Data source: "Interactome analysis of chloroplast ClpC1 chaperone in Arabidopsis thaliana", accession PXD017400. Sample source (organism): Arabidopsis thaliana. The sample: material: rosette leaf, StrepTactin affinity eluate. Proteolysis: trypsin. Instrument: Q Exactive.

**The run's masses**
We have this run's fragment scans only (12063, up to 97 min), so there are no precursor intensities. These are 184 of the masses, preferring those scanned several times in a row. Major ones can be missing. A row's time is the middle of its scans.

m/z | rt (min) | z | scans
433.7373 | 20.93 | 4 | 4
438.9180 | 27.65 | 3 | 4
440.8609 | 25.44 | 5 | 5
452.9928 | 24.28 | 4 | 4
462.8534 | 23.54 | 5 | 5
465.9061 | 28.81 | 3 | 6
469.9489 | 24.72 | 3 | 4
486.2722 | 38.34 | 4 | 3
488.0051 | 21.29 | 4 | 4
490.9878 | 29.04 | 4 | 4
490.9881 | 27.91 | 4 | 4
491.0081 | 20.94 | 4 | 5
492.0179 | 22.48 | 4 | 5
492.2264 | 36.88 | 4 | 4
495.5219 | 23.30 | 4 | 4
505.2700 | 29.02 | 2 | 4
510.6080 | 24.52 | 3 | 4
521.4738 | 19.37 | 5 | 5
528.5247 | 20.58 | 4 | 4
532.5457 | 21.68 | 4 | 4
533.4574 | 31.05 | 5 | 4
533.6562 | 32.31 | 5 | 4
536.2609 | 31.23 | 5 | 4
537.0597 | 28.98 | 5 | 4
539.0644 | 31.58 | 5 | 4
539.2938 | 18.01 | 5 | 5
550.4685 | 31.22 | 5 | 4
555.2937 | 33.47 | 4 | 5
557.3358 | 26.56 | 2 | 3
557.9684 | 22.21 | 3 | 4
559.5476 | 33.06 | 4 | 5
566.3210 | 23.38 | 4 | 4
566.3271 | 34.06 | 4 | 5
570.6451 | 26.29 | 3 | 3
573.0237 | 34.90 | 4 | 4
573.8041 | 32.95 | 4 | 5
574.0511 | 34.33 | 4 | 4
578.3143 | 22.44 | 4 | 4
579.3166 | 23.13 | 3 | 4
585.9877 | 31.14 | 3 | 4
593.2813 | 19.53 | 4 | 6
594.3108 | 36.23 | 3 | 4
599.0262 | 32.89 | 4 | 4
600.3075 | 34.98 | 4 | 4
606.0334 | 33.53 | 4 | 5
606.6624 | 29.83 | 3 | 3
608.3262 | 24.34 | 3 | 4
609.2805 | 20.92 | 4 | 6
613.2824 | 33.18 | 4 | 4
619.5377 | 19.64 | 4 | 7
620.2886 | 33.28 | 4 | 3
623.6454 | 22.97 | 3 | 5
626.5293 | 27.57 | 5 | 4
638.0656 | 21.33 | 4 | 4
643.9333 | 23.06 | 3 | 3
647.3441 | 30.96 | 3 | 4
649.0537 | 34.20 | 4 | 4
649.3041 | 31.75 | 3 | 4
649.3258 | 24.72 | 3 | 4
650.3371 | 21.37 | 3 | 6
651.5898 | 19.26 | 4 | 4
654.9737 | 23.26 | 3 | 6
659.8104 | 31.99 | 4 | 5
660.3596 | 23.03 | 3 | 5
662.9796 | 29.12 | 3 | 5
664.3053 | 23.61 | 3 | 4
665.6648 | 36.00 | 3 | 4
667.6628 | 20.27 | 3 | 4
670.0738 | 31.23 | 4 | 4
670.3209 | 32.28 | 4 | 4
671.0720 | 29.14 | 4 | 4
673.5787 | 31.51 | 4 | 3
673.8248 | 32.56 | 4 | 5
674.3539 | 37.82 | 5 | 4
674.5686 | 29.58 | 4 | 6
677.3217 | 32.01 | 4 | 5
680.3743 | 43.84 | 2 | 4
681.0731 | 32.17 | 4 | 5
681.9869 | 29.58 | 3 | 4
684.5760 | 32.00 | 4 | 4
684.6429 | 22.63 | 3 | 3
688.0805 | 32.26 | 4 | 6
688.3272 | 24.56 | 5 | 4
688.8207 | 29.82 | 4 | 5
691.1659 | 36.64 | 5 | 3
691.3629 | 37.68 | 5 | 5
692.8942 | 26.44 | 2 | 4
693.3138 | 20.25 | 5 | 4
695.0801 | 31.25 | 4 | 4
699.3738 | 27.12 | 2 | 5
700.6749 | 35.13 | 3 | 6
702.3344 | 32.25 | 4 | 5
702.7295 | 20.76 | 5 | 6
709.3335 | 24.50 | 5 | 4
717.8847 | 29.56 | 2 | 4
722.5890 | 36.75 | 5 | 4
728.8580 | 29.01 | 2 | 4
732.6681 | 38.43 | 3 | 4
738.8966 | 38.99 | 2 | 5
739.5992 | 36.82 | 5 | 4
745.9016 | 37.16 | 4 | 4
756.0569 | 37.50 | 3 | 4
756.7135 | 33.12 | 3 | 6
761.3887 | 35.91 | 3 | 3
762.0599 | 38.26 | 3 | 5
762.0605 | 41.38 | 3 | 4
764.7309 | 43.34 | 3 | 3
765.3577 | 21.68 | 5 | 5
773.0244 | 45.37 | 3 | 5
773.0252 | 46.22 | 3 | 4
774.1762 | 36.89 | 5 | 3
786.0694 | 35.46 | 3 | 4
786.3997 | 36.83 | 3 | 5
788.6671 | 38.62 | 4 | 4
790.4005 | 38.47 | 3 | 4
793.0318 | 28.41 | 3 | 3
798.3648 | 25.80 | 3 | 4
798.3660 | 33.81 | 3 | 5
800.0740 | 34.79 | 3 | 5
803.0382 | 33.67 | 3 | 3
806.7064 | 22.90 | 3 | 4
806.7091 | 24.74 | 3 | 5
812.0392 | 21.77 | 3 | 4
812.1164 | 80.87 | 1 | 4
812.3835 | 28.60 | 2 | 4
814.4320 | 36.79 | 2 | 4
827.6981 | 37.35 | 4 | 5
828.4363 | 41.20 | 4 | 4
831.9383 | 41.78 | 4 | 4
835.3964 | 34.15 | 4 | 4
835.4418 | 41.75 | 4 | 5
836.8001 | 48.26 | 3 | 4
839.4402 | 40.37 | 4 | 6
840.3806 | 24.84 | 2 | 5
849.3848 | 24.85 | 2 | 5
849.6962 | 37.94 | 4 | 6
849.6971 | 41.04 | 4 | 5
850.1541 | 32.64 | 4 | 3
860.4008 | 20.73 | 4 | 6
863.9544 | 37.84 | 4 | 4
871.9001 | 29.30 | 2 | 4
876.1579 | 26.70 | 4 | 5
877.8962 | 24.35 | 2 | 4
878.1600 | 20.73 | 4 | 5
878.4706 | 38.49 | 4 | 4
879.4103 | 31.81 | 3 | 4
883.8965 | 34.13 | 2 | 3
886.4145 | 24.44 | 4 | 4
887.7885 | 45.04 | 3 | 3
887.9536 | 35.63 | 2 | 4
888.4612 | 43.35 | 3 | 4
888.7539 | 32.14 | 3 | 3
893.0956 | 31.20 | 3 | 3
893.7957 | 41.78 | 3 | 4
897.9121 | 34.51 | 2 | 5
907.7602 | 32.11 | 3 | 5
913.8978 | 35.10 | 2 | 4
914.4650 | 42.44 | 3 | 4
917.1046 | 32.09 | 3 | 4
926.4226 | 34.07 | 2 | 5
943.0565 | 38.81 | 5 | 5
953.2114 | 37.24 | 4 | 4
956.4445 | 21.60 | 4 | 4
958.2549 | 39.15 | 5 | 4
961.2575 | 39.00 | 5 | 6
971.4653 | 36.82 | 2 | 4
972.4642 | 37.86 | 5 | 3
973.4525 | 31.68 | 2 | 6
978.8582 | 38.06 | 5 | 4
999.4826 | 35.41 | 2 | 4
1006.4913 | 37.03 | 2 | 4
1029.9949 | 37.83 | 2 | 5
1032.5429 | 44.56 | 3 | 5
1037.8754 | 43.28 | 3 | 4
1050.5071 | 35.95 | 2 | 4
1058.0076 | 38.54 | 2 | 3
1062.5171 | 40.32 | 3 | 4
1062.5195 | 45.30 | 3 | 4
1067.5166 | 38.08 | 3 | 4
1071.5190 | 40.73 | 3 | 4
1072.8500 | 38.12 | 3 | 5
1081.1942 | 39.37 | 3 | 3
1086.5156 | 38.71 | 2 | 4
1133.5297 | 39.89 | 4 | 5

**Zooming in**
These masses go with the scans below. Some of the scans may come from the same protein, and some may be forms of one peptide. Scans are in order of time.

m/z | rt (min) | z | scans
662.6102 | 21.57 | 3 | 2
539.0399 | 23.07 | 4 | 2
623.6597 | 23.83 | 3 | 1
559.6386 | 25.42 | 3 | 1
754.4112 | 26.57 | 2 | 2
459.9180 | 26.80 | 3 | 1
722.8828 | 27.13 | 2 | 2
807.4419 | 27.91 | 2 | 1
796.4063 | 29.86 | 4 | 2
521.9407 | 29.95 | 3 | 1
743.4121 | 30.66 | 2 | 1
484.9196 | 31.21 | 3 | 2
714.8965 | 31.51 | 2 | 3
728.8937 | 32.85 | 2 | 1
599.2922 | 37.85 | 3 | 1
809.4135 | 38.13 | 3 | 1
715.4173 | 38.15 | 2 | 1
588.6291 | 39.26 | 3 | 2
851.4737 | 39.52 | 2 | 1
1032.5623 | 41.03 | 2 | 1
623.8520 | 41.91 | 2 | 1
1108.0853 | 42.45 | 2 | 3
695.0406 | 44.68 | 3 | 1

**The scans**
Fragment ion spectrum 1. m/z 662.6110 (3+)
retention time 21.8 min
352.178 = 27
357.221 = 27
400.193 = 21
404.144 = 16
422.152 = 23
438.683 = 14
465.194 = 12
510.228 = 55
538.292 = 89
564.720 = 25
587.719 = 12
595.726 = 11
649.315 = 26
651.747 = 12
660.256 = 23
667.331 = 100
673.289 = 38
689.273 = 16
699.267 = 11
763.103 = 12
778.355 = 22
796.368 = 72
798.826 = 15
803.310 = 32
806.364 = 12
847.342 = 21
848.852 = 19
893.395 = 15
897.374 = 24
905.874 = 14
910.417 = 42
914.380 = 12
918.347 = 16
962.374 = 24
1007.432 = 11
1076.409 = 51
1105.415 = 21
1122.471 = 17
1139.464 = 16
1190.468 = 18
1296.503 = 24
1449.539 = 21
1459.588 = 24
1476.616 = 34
ID: ATDVHYC[+57.0215]DNNEEYEVK
Probability: 90%
Protein: MD-2-related lipid recognition domain-containing protein / ML domain-containing protein (At3g11780, F4J7G5)
Annotation: 538.292 y4; 595.726 b10++; 649.315 y5-H2O; 651.747 b11-NH3++; 660.256 b11++; 667.331 y5; 778.355 y6-H2O; 796.368 y6; 847.342 b7; 893.395 y7-NH3; 910.417 y7; 962.374 b8; 1007.432 y8-NH3; 1076.409 b9; 1122.471 y9-NH3; 1139.464 y9; 1190.468 b10

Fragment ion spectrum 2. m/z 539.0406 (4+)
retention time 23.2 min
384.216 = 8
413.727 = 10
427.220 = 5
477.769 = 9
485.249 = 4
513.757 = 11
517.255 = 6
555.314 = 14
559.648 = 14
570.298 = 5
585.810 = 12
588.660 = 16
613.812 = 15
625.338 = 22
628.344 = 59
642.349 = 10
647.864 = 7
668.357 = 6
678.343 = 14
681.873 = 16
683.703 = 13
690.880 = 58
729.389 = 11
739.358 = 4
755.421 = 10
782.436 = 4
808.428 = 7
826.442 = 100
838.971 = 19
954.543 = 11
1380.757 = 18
ID: NFQSPAKPLTDKPTPELNR
Probability: 99%
Protein: LIM domain-containing protein WLIM2a (WLIN2A, O04193)
Annotation: 413.727 y7++; 427.220 b8-NH3++; 477.769 y8++; 555.314 internal PLTDK; 559.648 y15+++; 585.810 y10++; 588.660 y16+++; 628.344 y5; 642.349 y11++; 681.873 y12-H2O++; 690.880 y12++; 729.389 y6; 808.428 y7-H2O; 826.442 y7; 838.971 y15++; 954.543 y8; 1380.757 y12

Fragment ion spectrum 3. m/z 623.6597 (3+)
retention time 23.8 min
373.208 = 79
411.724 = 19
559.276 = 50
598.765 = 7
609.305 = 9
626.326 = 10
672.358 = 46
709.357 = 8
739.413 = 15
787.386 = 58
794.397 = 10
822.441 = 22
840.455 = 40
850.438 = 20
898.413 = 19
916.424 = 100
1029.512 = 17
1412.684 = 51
ID: LTNKPNATIEDLGEPEK
Probability: 99%
Protein: PsbP domain-containing protein 6, chloroplastic (PPD6, Q9LXX5)
Annotation: 373.208 y3; 411.724 b8-H2O++; 559.276 y5; 672.358 y6; 739.413 b7; 787.386 y7; 822.441 b8-H2O; 840.455 b8; 898.413 y8-H2O; 916.424 y8; 1029.512 y9; 1412.684 y13

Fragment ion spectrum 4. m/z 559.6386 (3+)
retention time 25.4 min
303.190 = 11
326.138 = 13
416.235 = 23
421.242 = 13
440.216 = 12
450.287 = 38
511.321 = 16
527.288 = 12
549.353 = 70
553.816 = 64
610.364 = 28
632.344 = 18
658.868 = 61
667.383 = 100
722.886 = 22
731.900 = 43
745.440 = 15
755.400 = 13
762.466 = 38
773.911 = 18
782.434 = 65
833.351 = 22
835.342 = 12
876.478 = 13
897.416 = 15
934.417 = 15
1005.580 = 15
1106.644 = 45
ID: [+42.0106]-ATENLTDKNVVFRK
Probability: 99%
Protein: Probable ADP-ribosylation factor GTPase-activating protein AGD9 (AGD9, Q9FIQ0)
Annotation: 326.138 b3-H2O; 450.287 y3; 549.353 y4; 553.816 y9++; 610.364 y10++; 658.868 y11-NH3++; 667.383 y11++; 722.886 y12-H2O++; 731.900 y12++; 745.440 y6-NH3; 762.466 y6; 773.911 y13-NH3++; 782.434 y13++; 897.416 b8-H2O; 1005.580 y8; 1106.644 y9

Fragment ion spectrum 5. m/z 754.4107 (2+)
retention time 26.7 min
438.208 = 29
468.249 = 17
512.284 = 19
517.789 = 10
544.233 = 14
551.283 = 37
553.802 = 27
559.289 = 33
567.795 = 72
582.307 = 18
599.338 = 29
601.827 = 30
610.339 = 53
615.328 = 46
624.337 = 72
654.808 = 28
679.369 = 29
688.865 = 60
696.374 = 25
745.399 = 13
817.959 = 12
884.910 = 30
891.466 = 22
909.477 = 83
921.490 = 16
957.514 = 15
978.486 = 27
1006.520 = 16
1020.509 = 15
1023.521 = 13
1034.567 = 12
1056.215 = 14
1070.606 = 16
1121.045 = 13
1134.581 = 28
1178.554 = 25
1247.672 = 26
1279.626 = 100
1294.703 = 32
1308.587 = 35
ID: NVSHLKTEPQLEL
Probability: 99%
Protein: Single-stranded DNA-binding protein WHY2, mitochondrial (WHY2, Q8VYF7)
Annotation: 438.208 b4; 551.283 b5; 559.289 b10-NH3++; 567.795 b10++; 582.307 y5-NH3; 599.338 y5; 615.328 b11-H2O++; 624.337 b11++; 688.865 b12++; 745.399 precursor-H2O++; 891.466 b8-H2O; 909.477 b8; 957.514 y8; 1006.520 b9; 1070.606 y9; 1134.581 b10; 1247.672 b11; 1294.703 y11

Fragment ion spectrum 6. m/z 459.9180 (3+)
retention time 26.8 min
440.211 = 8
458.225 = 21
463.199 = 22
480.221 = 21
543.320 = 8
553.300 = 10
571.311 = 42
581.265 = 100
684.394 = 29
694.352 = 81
ID: AEKEIIITW[+31.9898]SR
Probability: 85%
Protein: Small ribosomal subunit protein uS19c (rps19, P56808)
Annotation: 440.211 b4-H2O; 458.225 b4; 463.199 y3-NH3; 480.221 y3; 553.300 b5-H2O; 571.311 b5; 581.265 y4; 684.394 b6; 694.352 y5

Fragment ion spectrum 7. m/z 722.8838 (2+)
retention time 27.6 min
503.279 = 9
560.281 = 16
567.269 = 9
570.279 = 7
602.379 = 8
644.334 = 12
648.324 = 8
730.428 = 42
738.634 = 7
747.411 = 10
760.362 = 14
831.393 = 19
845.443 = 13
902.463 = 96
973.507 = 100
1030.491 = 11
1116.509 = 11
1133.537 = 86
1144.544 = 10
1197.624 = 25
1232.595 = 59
ID: LVVC[+57.0215]AGDGAVQSLR
Probability: 90%
Protein: Probable inactive shikimate kinase like 1, chloroplastic (SKL1, Q9LW20)
Annotation: 567.269 y11++; 730.428 y7; 845.443 y8; 902.463 y9; 973.507 y10; 1116.509 y11-NH3; 1133.537 y11; 1232.595 y12

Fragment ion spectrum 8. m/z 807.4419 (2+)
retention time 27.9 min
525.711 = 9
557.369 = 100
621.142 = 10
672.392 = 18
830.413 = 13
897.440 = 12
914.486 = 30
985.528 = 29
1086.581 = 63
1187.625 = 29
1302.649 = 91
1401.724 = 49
ID: LVVDTTANQDPLVTK
Probability: 99%
Protein: Superoxide dismutase [Mn] 1, mitochondrial (MSD1, O81235)
Annotation: 557.369 y5; 672.392 y6; 914.486 y8; 985.528 y9; 1086.581 y10; 1187.625 y11; 1302.649 y12; 1401.724 y13

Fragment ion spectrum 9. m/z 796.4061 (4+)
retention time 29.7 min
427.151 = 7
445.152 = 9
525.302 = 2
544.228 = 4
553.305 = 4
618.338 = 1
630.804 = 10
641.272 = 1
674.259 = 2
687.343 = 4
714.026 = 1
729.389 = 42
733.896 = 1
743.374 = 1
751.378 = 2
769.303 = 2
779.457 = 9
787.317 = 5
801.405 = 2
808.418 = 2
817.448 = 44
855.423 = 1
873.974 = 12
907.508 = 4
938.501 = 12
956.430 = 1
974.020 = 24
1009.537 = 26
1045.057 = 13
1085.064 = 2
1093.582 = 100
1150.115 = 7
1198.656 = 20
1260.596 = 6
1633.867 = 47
ID: [+42.0106]-ATDDVNEPLPAAAELPATEAEKQPHKLER
Probability: 99%
Protein: Eukaryotic translation initiation factor isoform 4E (EIF(ISO)4E, O04663)
Annotation: 427.151 b4-H2O; 445.152 b4; 544.228 b5; 618.338 y10++; 729.389 y20+++; 769.303 b7-H2O; 779.457 y6; 787.317 b7; 808.418 y14-H2O++; 817.448 y14++; 873.974 y15++; 907.508 y7; 938.501 y16++; 974.020 y17++; 1009.537 y18++; 1045.057 y19++; 1085.064 y20-NH3++; 1093.582 y20++; 1150.115 y21++; 1198.656 y22++; 1633.867 y14

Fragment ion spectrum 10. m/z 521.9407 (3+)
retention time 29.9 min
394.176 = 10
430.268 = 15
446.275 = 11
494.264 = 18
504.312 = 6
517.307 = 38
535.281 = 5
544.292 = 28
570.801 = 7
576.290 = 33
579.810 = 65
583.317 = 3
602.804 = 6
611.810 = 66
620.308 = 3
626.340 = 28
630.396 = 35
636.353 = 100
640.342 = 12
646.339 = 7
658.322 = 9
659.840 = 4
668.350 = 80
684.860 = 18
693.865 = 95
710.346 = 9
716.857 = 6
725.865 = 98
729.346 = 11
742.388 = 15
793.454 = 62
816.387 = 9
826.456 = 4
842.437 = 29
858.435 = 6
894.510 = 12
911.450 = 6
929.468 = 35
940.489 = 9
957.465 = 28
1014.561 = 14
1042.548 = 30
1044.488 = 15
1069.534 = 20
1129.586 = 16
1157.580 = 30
ID: LDLAGRDLTDSLM[+15.9949]K
Probability: 99%
Protein: Actin-7 (ACT7, P53492)
Annotation: 430.268 y4-CH4SO; 494.264 y4; 544.292 y10-CH4SO++; 576.290 y10++; 579.810 y11-CH4SO++; 602.804 y11-H2O++; 611.810 y11++; 636.353 y12-CH4SO++; 646.339 y6-CH4SO; 659.840 y12-NH3++; 668.350 y12++; 693.865 y13-CH4SO++; 710.346 y6; 716.857 y13-H2O++; 725.865 y13++; 1129.586 a11; 1157.580 b11

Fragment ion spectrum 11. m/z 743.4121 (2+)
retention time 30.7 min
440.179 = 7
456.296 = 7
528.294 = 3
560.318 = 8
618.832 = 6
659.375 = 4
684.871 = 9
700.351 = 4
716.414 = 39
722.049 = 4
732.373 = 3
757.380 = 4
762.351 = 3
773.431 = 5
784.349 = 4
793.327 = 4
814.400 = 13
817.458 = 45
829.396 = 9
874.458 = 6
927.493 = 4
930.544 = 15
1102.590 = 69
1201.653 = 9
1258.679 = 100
ID: VQGVD[+57.0215]ITPYPIAR
Probability: 90%
Protein: MD-2-related lipid recognition domain-containing protein / ML domain-containing protein (At3g11780, F4J7G5)
Annotation: 456.296 y4; 684.871 y12-H2O++; 716.414 y6; 817.458 y7; 930.544 y8; 1102.590 y9; 1201.653 y10; 1258.679 y11

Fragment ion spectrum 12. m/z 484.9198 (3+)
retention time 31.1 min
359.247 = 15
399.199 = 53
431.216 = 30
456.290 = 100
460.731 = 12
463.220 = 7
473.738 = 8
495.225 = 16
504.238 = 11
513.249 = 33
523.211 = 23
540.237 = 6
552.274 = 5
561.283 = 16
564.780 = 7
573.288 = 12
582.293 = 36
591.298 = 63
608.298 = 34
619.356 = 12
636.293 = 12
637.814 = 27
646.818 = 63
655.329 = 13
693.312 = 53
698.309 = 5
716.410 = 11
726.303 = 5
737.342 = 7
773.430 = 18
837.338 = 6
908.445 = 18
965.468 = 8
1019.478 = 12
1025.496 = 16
ID: VQGVDITPYPIAR, carrying an aluminium ion in place of three protons (+23.958 Da) at an undetermined site
Probability: 90%
Protein: MD-2-related lipid recognition domain-containing protein / ML domain-containing protein (At3g11780, F4J7G5)
Annotation: 456.290 y4; 523.211 b5; 608.298 a6; 619.356 y5; 636.293 b6; 716.410 y6; 737.342 b7

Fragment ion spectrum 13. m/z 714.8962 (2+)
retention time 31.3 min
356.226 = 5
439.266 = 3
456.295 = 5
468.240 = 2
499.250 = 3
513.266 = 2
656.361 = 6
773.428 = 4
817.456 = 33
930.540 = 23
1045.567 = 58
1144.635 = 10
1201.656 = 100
Relative to scan 11, this peptide measures about 57.03 Da lighter. The peaks in common include scan 11's y4, y7 and y8. Shifted by that mass: that scan's y9 to 1045.567, y10 to 1144.635, y11 to 1201.656.
ID: VQGVDITPYPIAR
Probability: 99%
Protein: MD-2-related lipid recognition domain-containing protein / ML domain-containing protein (At3g11780, F4J7G5)
Annotation: 439.266 y4-NH3; 456.295 y4; 499.250 b5; 656.361 y12-H2O++; 817.456 y7; 930.540 y8; 1045.567 y9; 1144.635 y10; 1201.656 y11

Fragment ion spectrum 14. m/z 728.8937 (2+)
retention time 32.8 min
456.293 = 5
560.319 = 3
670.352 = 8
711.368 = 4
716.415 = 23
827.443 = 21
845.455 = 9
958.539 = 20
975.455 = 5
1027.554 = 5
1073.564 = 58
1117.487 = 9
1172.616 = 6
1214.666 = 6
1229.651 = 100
Compared with scan 13, the neutral mass is about 27.99 Da heavier. The peaks in common include that scan's y4. Shifted by that mass: scan 13's y7 to 845.455, y8 to 958.539, y9 to 1073.564, y10 to 1172.616, y11 to 1229.651.
ID: VQGVDIT[+27.9949]PYPIAR
Probability: 90%
Protein: MD-2-related lipid recognition domain-containing protein / ML domain-containing protein (At3g11780, F4J7G5)
Annotation: 456.293 y4; 670.352 y12-H2O++; 716.415 y6; 827.443 y7-H2O; 845.455 y7; 958.539 y8; 1073.564 y9; 1172.616 y10; 1229.651 y11

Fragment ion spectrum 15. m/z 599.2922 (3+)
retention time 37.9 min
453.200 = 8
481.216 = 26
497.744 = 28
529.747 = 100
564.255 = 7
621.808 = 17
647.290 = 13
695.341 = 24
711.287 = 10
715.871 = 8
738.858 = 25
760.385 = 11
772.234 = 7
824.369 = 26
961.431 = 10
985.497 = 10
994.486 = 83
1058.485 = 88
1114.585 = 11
ID: TAFSFALPHIM[+15.9949]GW[+31.9898]NR
Probability: 85%
Protein: Single-stranded DNA-binding protein WHY2, mitochondrial (WHY2, Q8VYF7)
Annotation: 481.216 y7++; 497.744 y8-CH4SO++; 529.747 y8++; 564.255 y4; 621.808 y10++; 647.290 y5-CH4SO; 695.341 y11++; 711.287 y5; 738.858 y12++; 824.369 y6; 961.431 y7; 994.486 y8-CH4SO; 1058.485 y8

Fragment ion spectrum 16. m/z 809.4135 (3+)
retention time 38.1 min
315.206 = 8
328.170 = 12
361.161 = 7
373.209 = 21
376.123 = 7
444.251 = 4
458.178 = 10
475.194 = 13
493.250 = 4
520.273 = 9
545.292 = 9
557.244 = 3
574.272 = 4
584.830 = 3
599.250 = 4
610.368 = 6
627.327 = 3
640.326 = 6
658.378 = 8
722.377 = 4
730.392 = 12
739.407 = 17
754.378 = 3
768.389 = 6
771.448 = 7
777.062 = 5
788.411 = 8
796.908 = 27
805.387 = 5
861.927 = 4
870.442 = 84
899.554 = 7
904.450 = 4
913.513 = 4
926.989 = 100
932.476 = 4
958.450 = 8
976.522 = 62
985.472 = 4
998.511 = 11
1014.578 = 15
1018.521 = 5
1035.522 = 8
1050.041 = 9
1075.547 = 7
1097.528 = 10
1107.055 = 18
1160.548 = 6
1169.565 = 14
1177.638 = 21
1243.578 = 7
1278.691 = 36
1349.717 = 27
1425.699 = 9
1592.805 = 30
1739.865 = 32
ID: VNNM[+15.9949]VLFDQATYDKLLTEAPK
Probability: 99%
Protein: Small ribosomal subunit protein eS25w (RPS25E, Q9T029)
Annotation: 315.206 y3; 444.251 y4; 458.178 b4-NH3; 475.194 b4; 520.273 internal YDKL; 545.292 y5; 557.244 b5-NH3; 574.272 b5; 658.378 y6; 730.392 y13-H2O++; 739.407 y13++; 771.448 y7; 788.411 y14-NH3++; 796.908 y14++; 861.927 y15-NH3++; 870.442 y15++; 899.554 y8; 926.989 y16++; 932.476 b16-H2O++; 976.522 y17++; 1014.578 y9; 1050.041 y18++; 1107.055 y19++; 1177.638 y10; 1278.691 y11; 1349.717 y12; 1592.805 y14; 1739.865 y15

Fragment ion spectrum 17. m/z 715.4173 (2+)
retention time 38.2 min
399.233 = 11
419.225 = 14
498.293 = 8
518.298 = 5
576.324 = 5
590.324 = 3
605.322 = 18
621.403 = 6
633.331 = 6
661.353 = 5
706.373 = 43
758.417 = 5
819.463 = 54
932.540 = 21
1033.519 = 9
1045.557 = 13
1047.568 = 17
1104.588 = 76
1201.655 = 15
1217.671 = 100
ID: LVLGDIITSVNGTK
Probability: 99%
Protein: Protease Do-like 1, chloroplastic (DEGP1, O22609)
Annotation: 419.225 y4; 498.293 b5; 518.298 y5; 605.322 y6; 706.373 y7; 819.463 y8; 932.540 y9; 1047.568 y10; 1104.588 y11; 1217.671 y12

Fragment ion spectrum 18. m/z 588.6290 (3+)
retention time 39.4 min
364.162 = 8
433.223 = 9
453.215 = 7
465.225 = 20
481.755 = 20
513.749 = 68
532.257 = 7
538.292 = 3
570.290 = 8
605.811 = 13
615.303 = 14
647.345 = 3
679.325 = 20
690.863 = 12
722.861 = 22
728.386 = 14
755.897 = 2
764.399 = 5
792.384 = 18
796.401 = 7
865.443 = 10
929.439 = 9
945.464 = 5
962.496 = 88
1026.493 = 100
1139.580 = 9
Against scan 15, this peptide measures about 31.99 Da lighter. Shifted by that mass, divided by the ion's charge: scan 15's y4 to 532.257, y6 to 792.384, y7 to 929.439, y7++ to 465.225, y8 to 1026.493.
ID: TAFSFALPHIM[+15.9949]GWNR
Probability: 99%
Protein: Single-stranded DNA-binding protein WHY2, mitochondrial (WHY2, Q8VYF7)
Annotation: 433.223 y7-CH4SO++; 453.215 internal AFSF; 465.225 y7++; 481.755 y8-CH4SO++; 513.749 y8++; 532.257 y4; 538.292 y9-CH4SO++; 570.290 y9++; 605.811 y10++; 615.303 y5-CH4SO; 690.863 y12-CH4SO++; 722.861 y12++; 728.386 y6-CH4SO; 764.399 y13-CH4SO++; 792.384 y6; 796.401 y13++; 865.443 y7-CH4SO; 929.439 y7; 962.496 y8-CH4SO; 1026.493 y8; 1139.580 y9

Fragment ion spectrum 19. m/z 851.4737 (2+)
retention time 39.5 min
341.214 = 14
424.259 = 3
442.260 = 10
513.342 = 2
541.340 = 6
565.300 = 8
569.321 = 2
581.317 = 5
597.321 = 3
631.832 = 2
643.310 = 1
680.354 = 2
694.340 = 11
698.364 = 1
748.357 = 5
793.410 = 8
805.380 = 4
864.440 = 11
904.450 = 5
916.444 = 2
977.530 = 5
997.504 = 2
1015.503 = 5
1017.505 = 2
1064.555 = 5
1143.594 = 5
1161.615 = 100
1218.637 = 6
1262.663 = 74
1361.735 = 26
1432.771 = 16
ID: GLVAVTPSLAVETW[+31.9898]VK
Probability: 85%
Protein: hypothetical protein (At5g66590, A0A5S9YHU9)
Annotation: 341.214 b4; 513.342 a6; 541.340 b6; 565.300 y4; 581.317 y10++; 597.321 internal PSLAVE; 631.832 y11++; 694.340 y5; 793.410 y6; 864.440 y7; 977.530 y8; 1064.555 y9; 1143.594 y10-H2O; 1161.615 y10; 1262.663 y11; 1361.735 y12; 1432.771 y13

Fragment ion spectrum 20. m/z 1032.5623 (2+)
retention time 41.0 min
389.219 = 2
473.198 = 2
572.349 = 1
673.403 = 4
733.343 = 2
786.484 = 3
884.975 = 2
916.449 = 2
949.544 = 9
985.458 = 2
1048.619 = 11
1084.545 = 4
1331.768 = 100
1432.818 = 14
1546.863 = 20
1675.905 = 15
ID: LFQENTPSVVYITNLAVR
Probability: 99%
Protein: Protease Do-like 1, chloroplastic (DEGP1, O22609)
Annotation: 389.219 b3; 473.198 internal QENT; 572.349 y5; 673.403 y6; 786.484 y7; 949.544 y8; 1048.619 y9; 1331.768 y12; 1432.818 y13; 1546.863 y14; 1675.905 y15

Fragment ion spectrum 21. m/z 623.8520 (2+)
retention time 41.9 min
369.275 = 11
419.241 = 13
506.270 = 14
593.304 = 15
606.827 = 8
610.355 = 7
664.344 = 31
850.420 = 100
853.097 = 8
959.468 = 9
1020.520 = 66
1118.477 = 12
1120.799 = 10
ID: LLGIWASPFSR
Probability: 99%
Protein: Glutathione S-transferase U5 (GSTU5, P46421) (or a close relative)
Annotation: 506.270 y4; 593.304 y5; 664.344 y6; 850.420 y7; 1020.520 y9

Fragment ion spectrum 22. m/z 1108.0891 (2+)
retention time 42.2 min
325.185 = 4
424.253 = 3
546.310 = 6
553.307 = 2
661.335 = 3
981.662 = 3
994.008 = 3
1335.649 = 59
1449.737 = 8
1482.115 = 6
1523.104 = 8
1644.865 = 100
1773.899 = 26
ID: AALSVEPVLPSFTEIDSGNLR
Probability: 90%
Protein: Single-stranded DNA-binding protein WHY2, mitochondrial (WHY2, Q8VYF7)
Annotation: 325.185 b4-H2O; 424.253 b5-H2O; 546.310 y5; 553.307 b6-H2O; 661.335 y6; 1335.649 y12; 1644.865 y15; 1773.899 y16

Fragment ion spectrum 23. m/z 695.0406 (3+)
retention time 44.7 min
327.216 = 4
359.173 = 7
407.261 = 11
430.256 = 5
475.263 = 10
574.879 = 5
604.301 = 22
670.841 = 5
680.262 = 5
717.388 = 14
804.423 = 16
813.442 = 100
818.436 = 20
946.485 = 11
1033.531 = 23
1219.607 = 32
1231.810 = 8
ID: AMVGVPPLVWSQTLEAAASR
Probability: 90%
Protein: hypothetical protein (At5g66590, A0A5S9YHU9)
Annotation: 359.173 b4; 475.263 y5; 604.301 y6; 717.388 y7; 804.423 y15-H2O++; 813.442 y15++; 818.436 y8; 946.485 y9; 1033.531 y10; 1219.607 y11

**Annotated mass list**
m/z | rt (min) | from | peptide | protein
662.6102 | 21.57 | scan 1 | ATDVHYC[+57.0215]DNNEEYEVK | MD-2-related lipid recognition domain-containing protein / ML domain-containing protein (F4J7G5)
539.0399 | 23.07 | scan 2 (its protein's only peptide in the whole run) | NFQSPAKPLTDKPTPELNR | WLIN2A (rests on one peptide)
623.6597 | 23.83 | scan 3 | LTNKPNATIEDLGEPEK | PPD6
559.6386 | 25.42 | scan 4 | [+42.0106]-ATENLTDKNVVFRK | AGD9
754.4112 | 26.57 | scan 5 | NVSHLKTEPQLEL | WHY2
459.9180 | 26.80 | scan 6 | AEKEIIITW[+31.9898]SR | rps19
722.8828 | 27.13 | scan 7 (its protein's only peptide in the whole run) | LVVC[+57.0215]AGDGAVQSLR | SKL1 (rests on one peptide)
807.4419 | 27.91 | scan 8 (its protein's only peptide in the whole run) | LVVDTTANQDPLVTK | MSD1 (rests on one peptide)
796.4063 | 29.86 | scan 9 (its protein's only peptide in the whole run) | [+42.0106]-ATDDVNEPLPAAAELPATEAEKQPHKLER | EIF(ISO)4E (rests on one peptide)
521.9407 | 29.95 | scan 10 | LDLAGRDLTDSLM[+15.9949]K | ACT7
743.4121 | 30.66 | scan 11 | VQGVD[+57.0215]ITPYPIAR | MD-2-related lipid recognition domain-containing protein / ML domain-containing protein (F4J7G5)
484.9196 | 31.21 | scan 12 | VQGVDITPYPIAR with an aluminium ion in place of three protons (+23.958 Da); the site is not settled | MD-2-related lipid recognition domain-containing protein / ML domain-containing protein (F4J7G5)
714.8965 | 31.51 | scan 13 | VQGVDITPYPIAR | MD-2-related lipid recognition domain-containing protein / ML domain-containing protein (F4J7G5)
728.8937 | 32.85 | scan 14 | VQGVDIT[+27.9949]PYPIAR | MD-2-related lipid recognition domain-containing protein / ML domain-containing protein (F4J7G5)
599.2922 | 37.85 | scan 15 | TAFSFALPHIM[+15.9949]GW[+31.9898]NR | WHY2
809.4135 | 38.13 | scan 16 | VNNM[+15.9949]VLFDQATYDKLLTEAPK | RPS25E
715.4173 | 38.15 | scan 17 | LVLGDIITSVNGTK | DEGP1
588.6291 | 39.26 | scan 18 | TAFSFALPHIM[+15.9949]GWNR | WHY2
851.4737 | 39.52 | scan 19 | GLVAVTPSLAVETW[+31.9898]VK | hypothetical protein (A0A5S9YHU9)
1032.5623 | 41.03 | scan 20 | LFQENTPSVVYITNLAVR | DEGP1
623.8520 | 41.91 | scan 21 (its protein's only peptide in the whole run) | LLGIWASPFSR | GSTU5 (or a close relative) (rests on one peptide)
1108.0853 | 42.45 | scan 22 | AALSVEPVLPSFTEIDSGNLR | WHY2
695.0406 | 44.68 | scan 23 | AMVGVPPLVWSQTLEAAASR | hypothetical protein (A0A5S9YHU9)

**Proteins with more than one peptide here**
- Scans 1, 11, 12, 13 and 14: 2 peptides of MD-2-related lipid recognition domain-containing protein / ML domain-containing protein (At3g11780, F4J7G5). These scans cover residues 24-52 of its 171 residues.
- Scans 5, 15, 18 and 22: 3 peptides of Single-stranded DNA-binding protein WHY2, mitochondrial (WHY2, Q8VYF7). These scans cover residues 65-85, 194-208 and 222-234 of its 238 residues.
- Scans 17 and 20: 2 peptides of Protease Do-like 1, chloroplastic (DEGP1, O22609). These scans cover residues 124-141 and 382-395 of its 439 residues.
- Scans 19 and 23: 2 peptides of hypothetical protein (At5g66590, A0A5S9YHU9). These scans cover residues 58-77 and 107-122 of its 185 residues.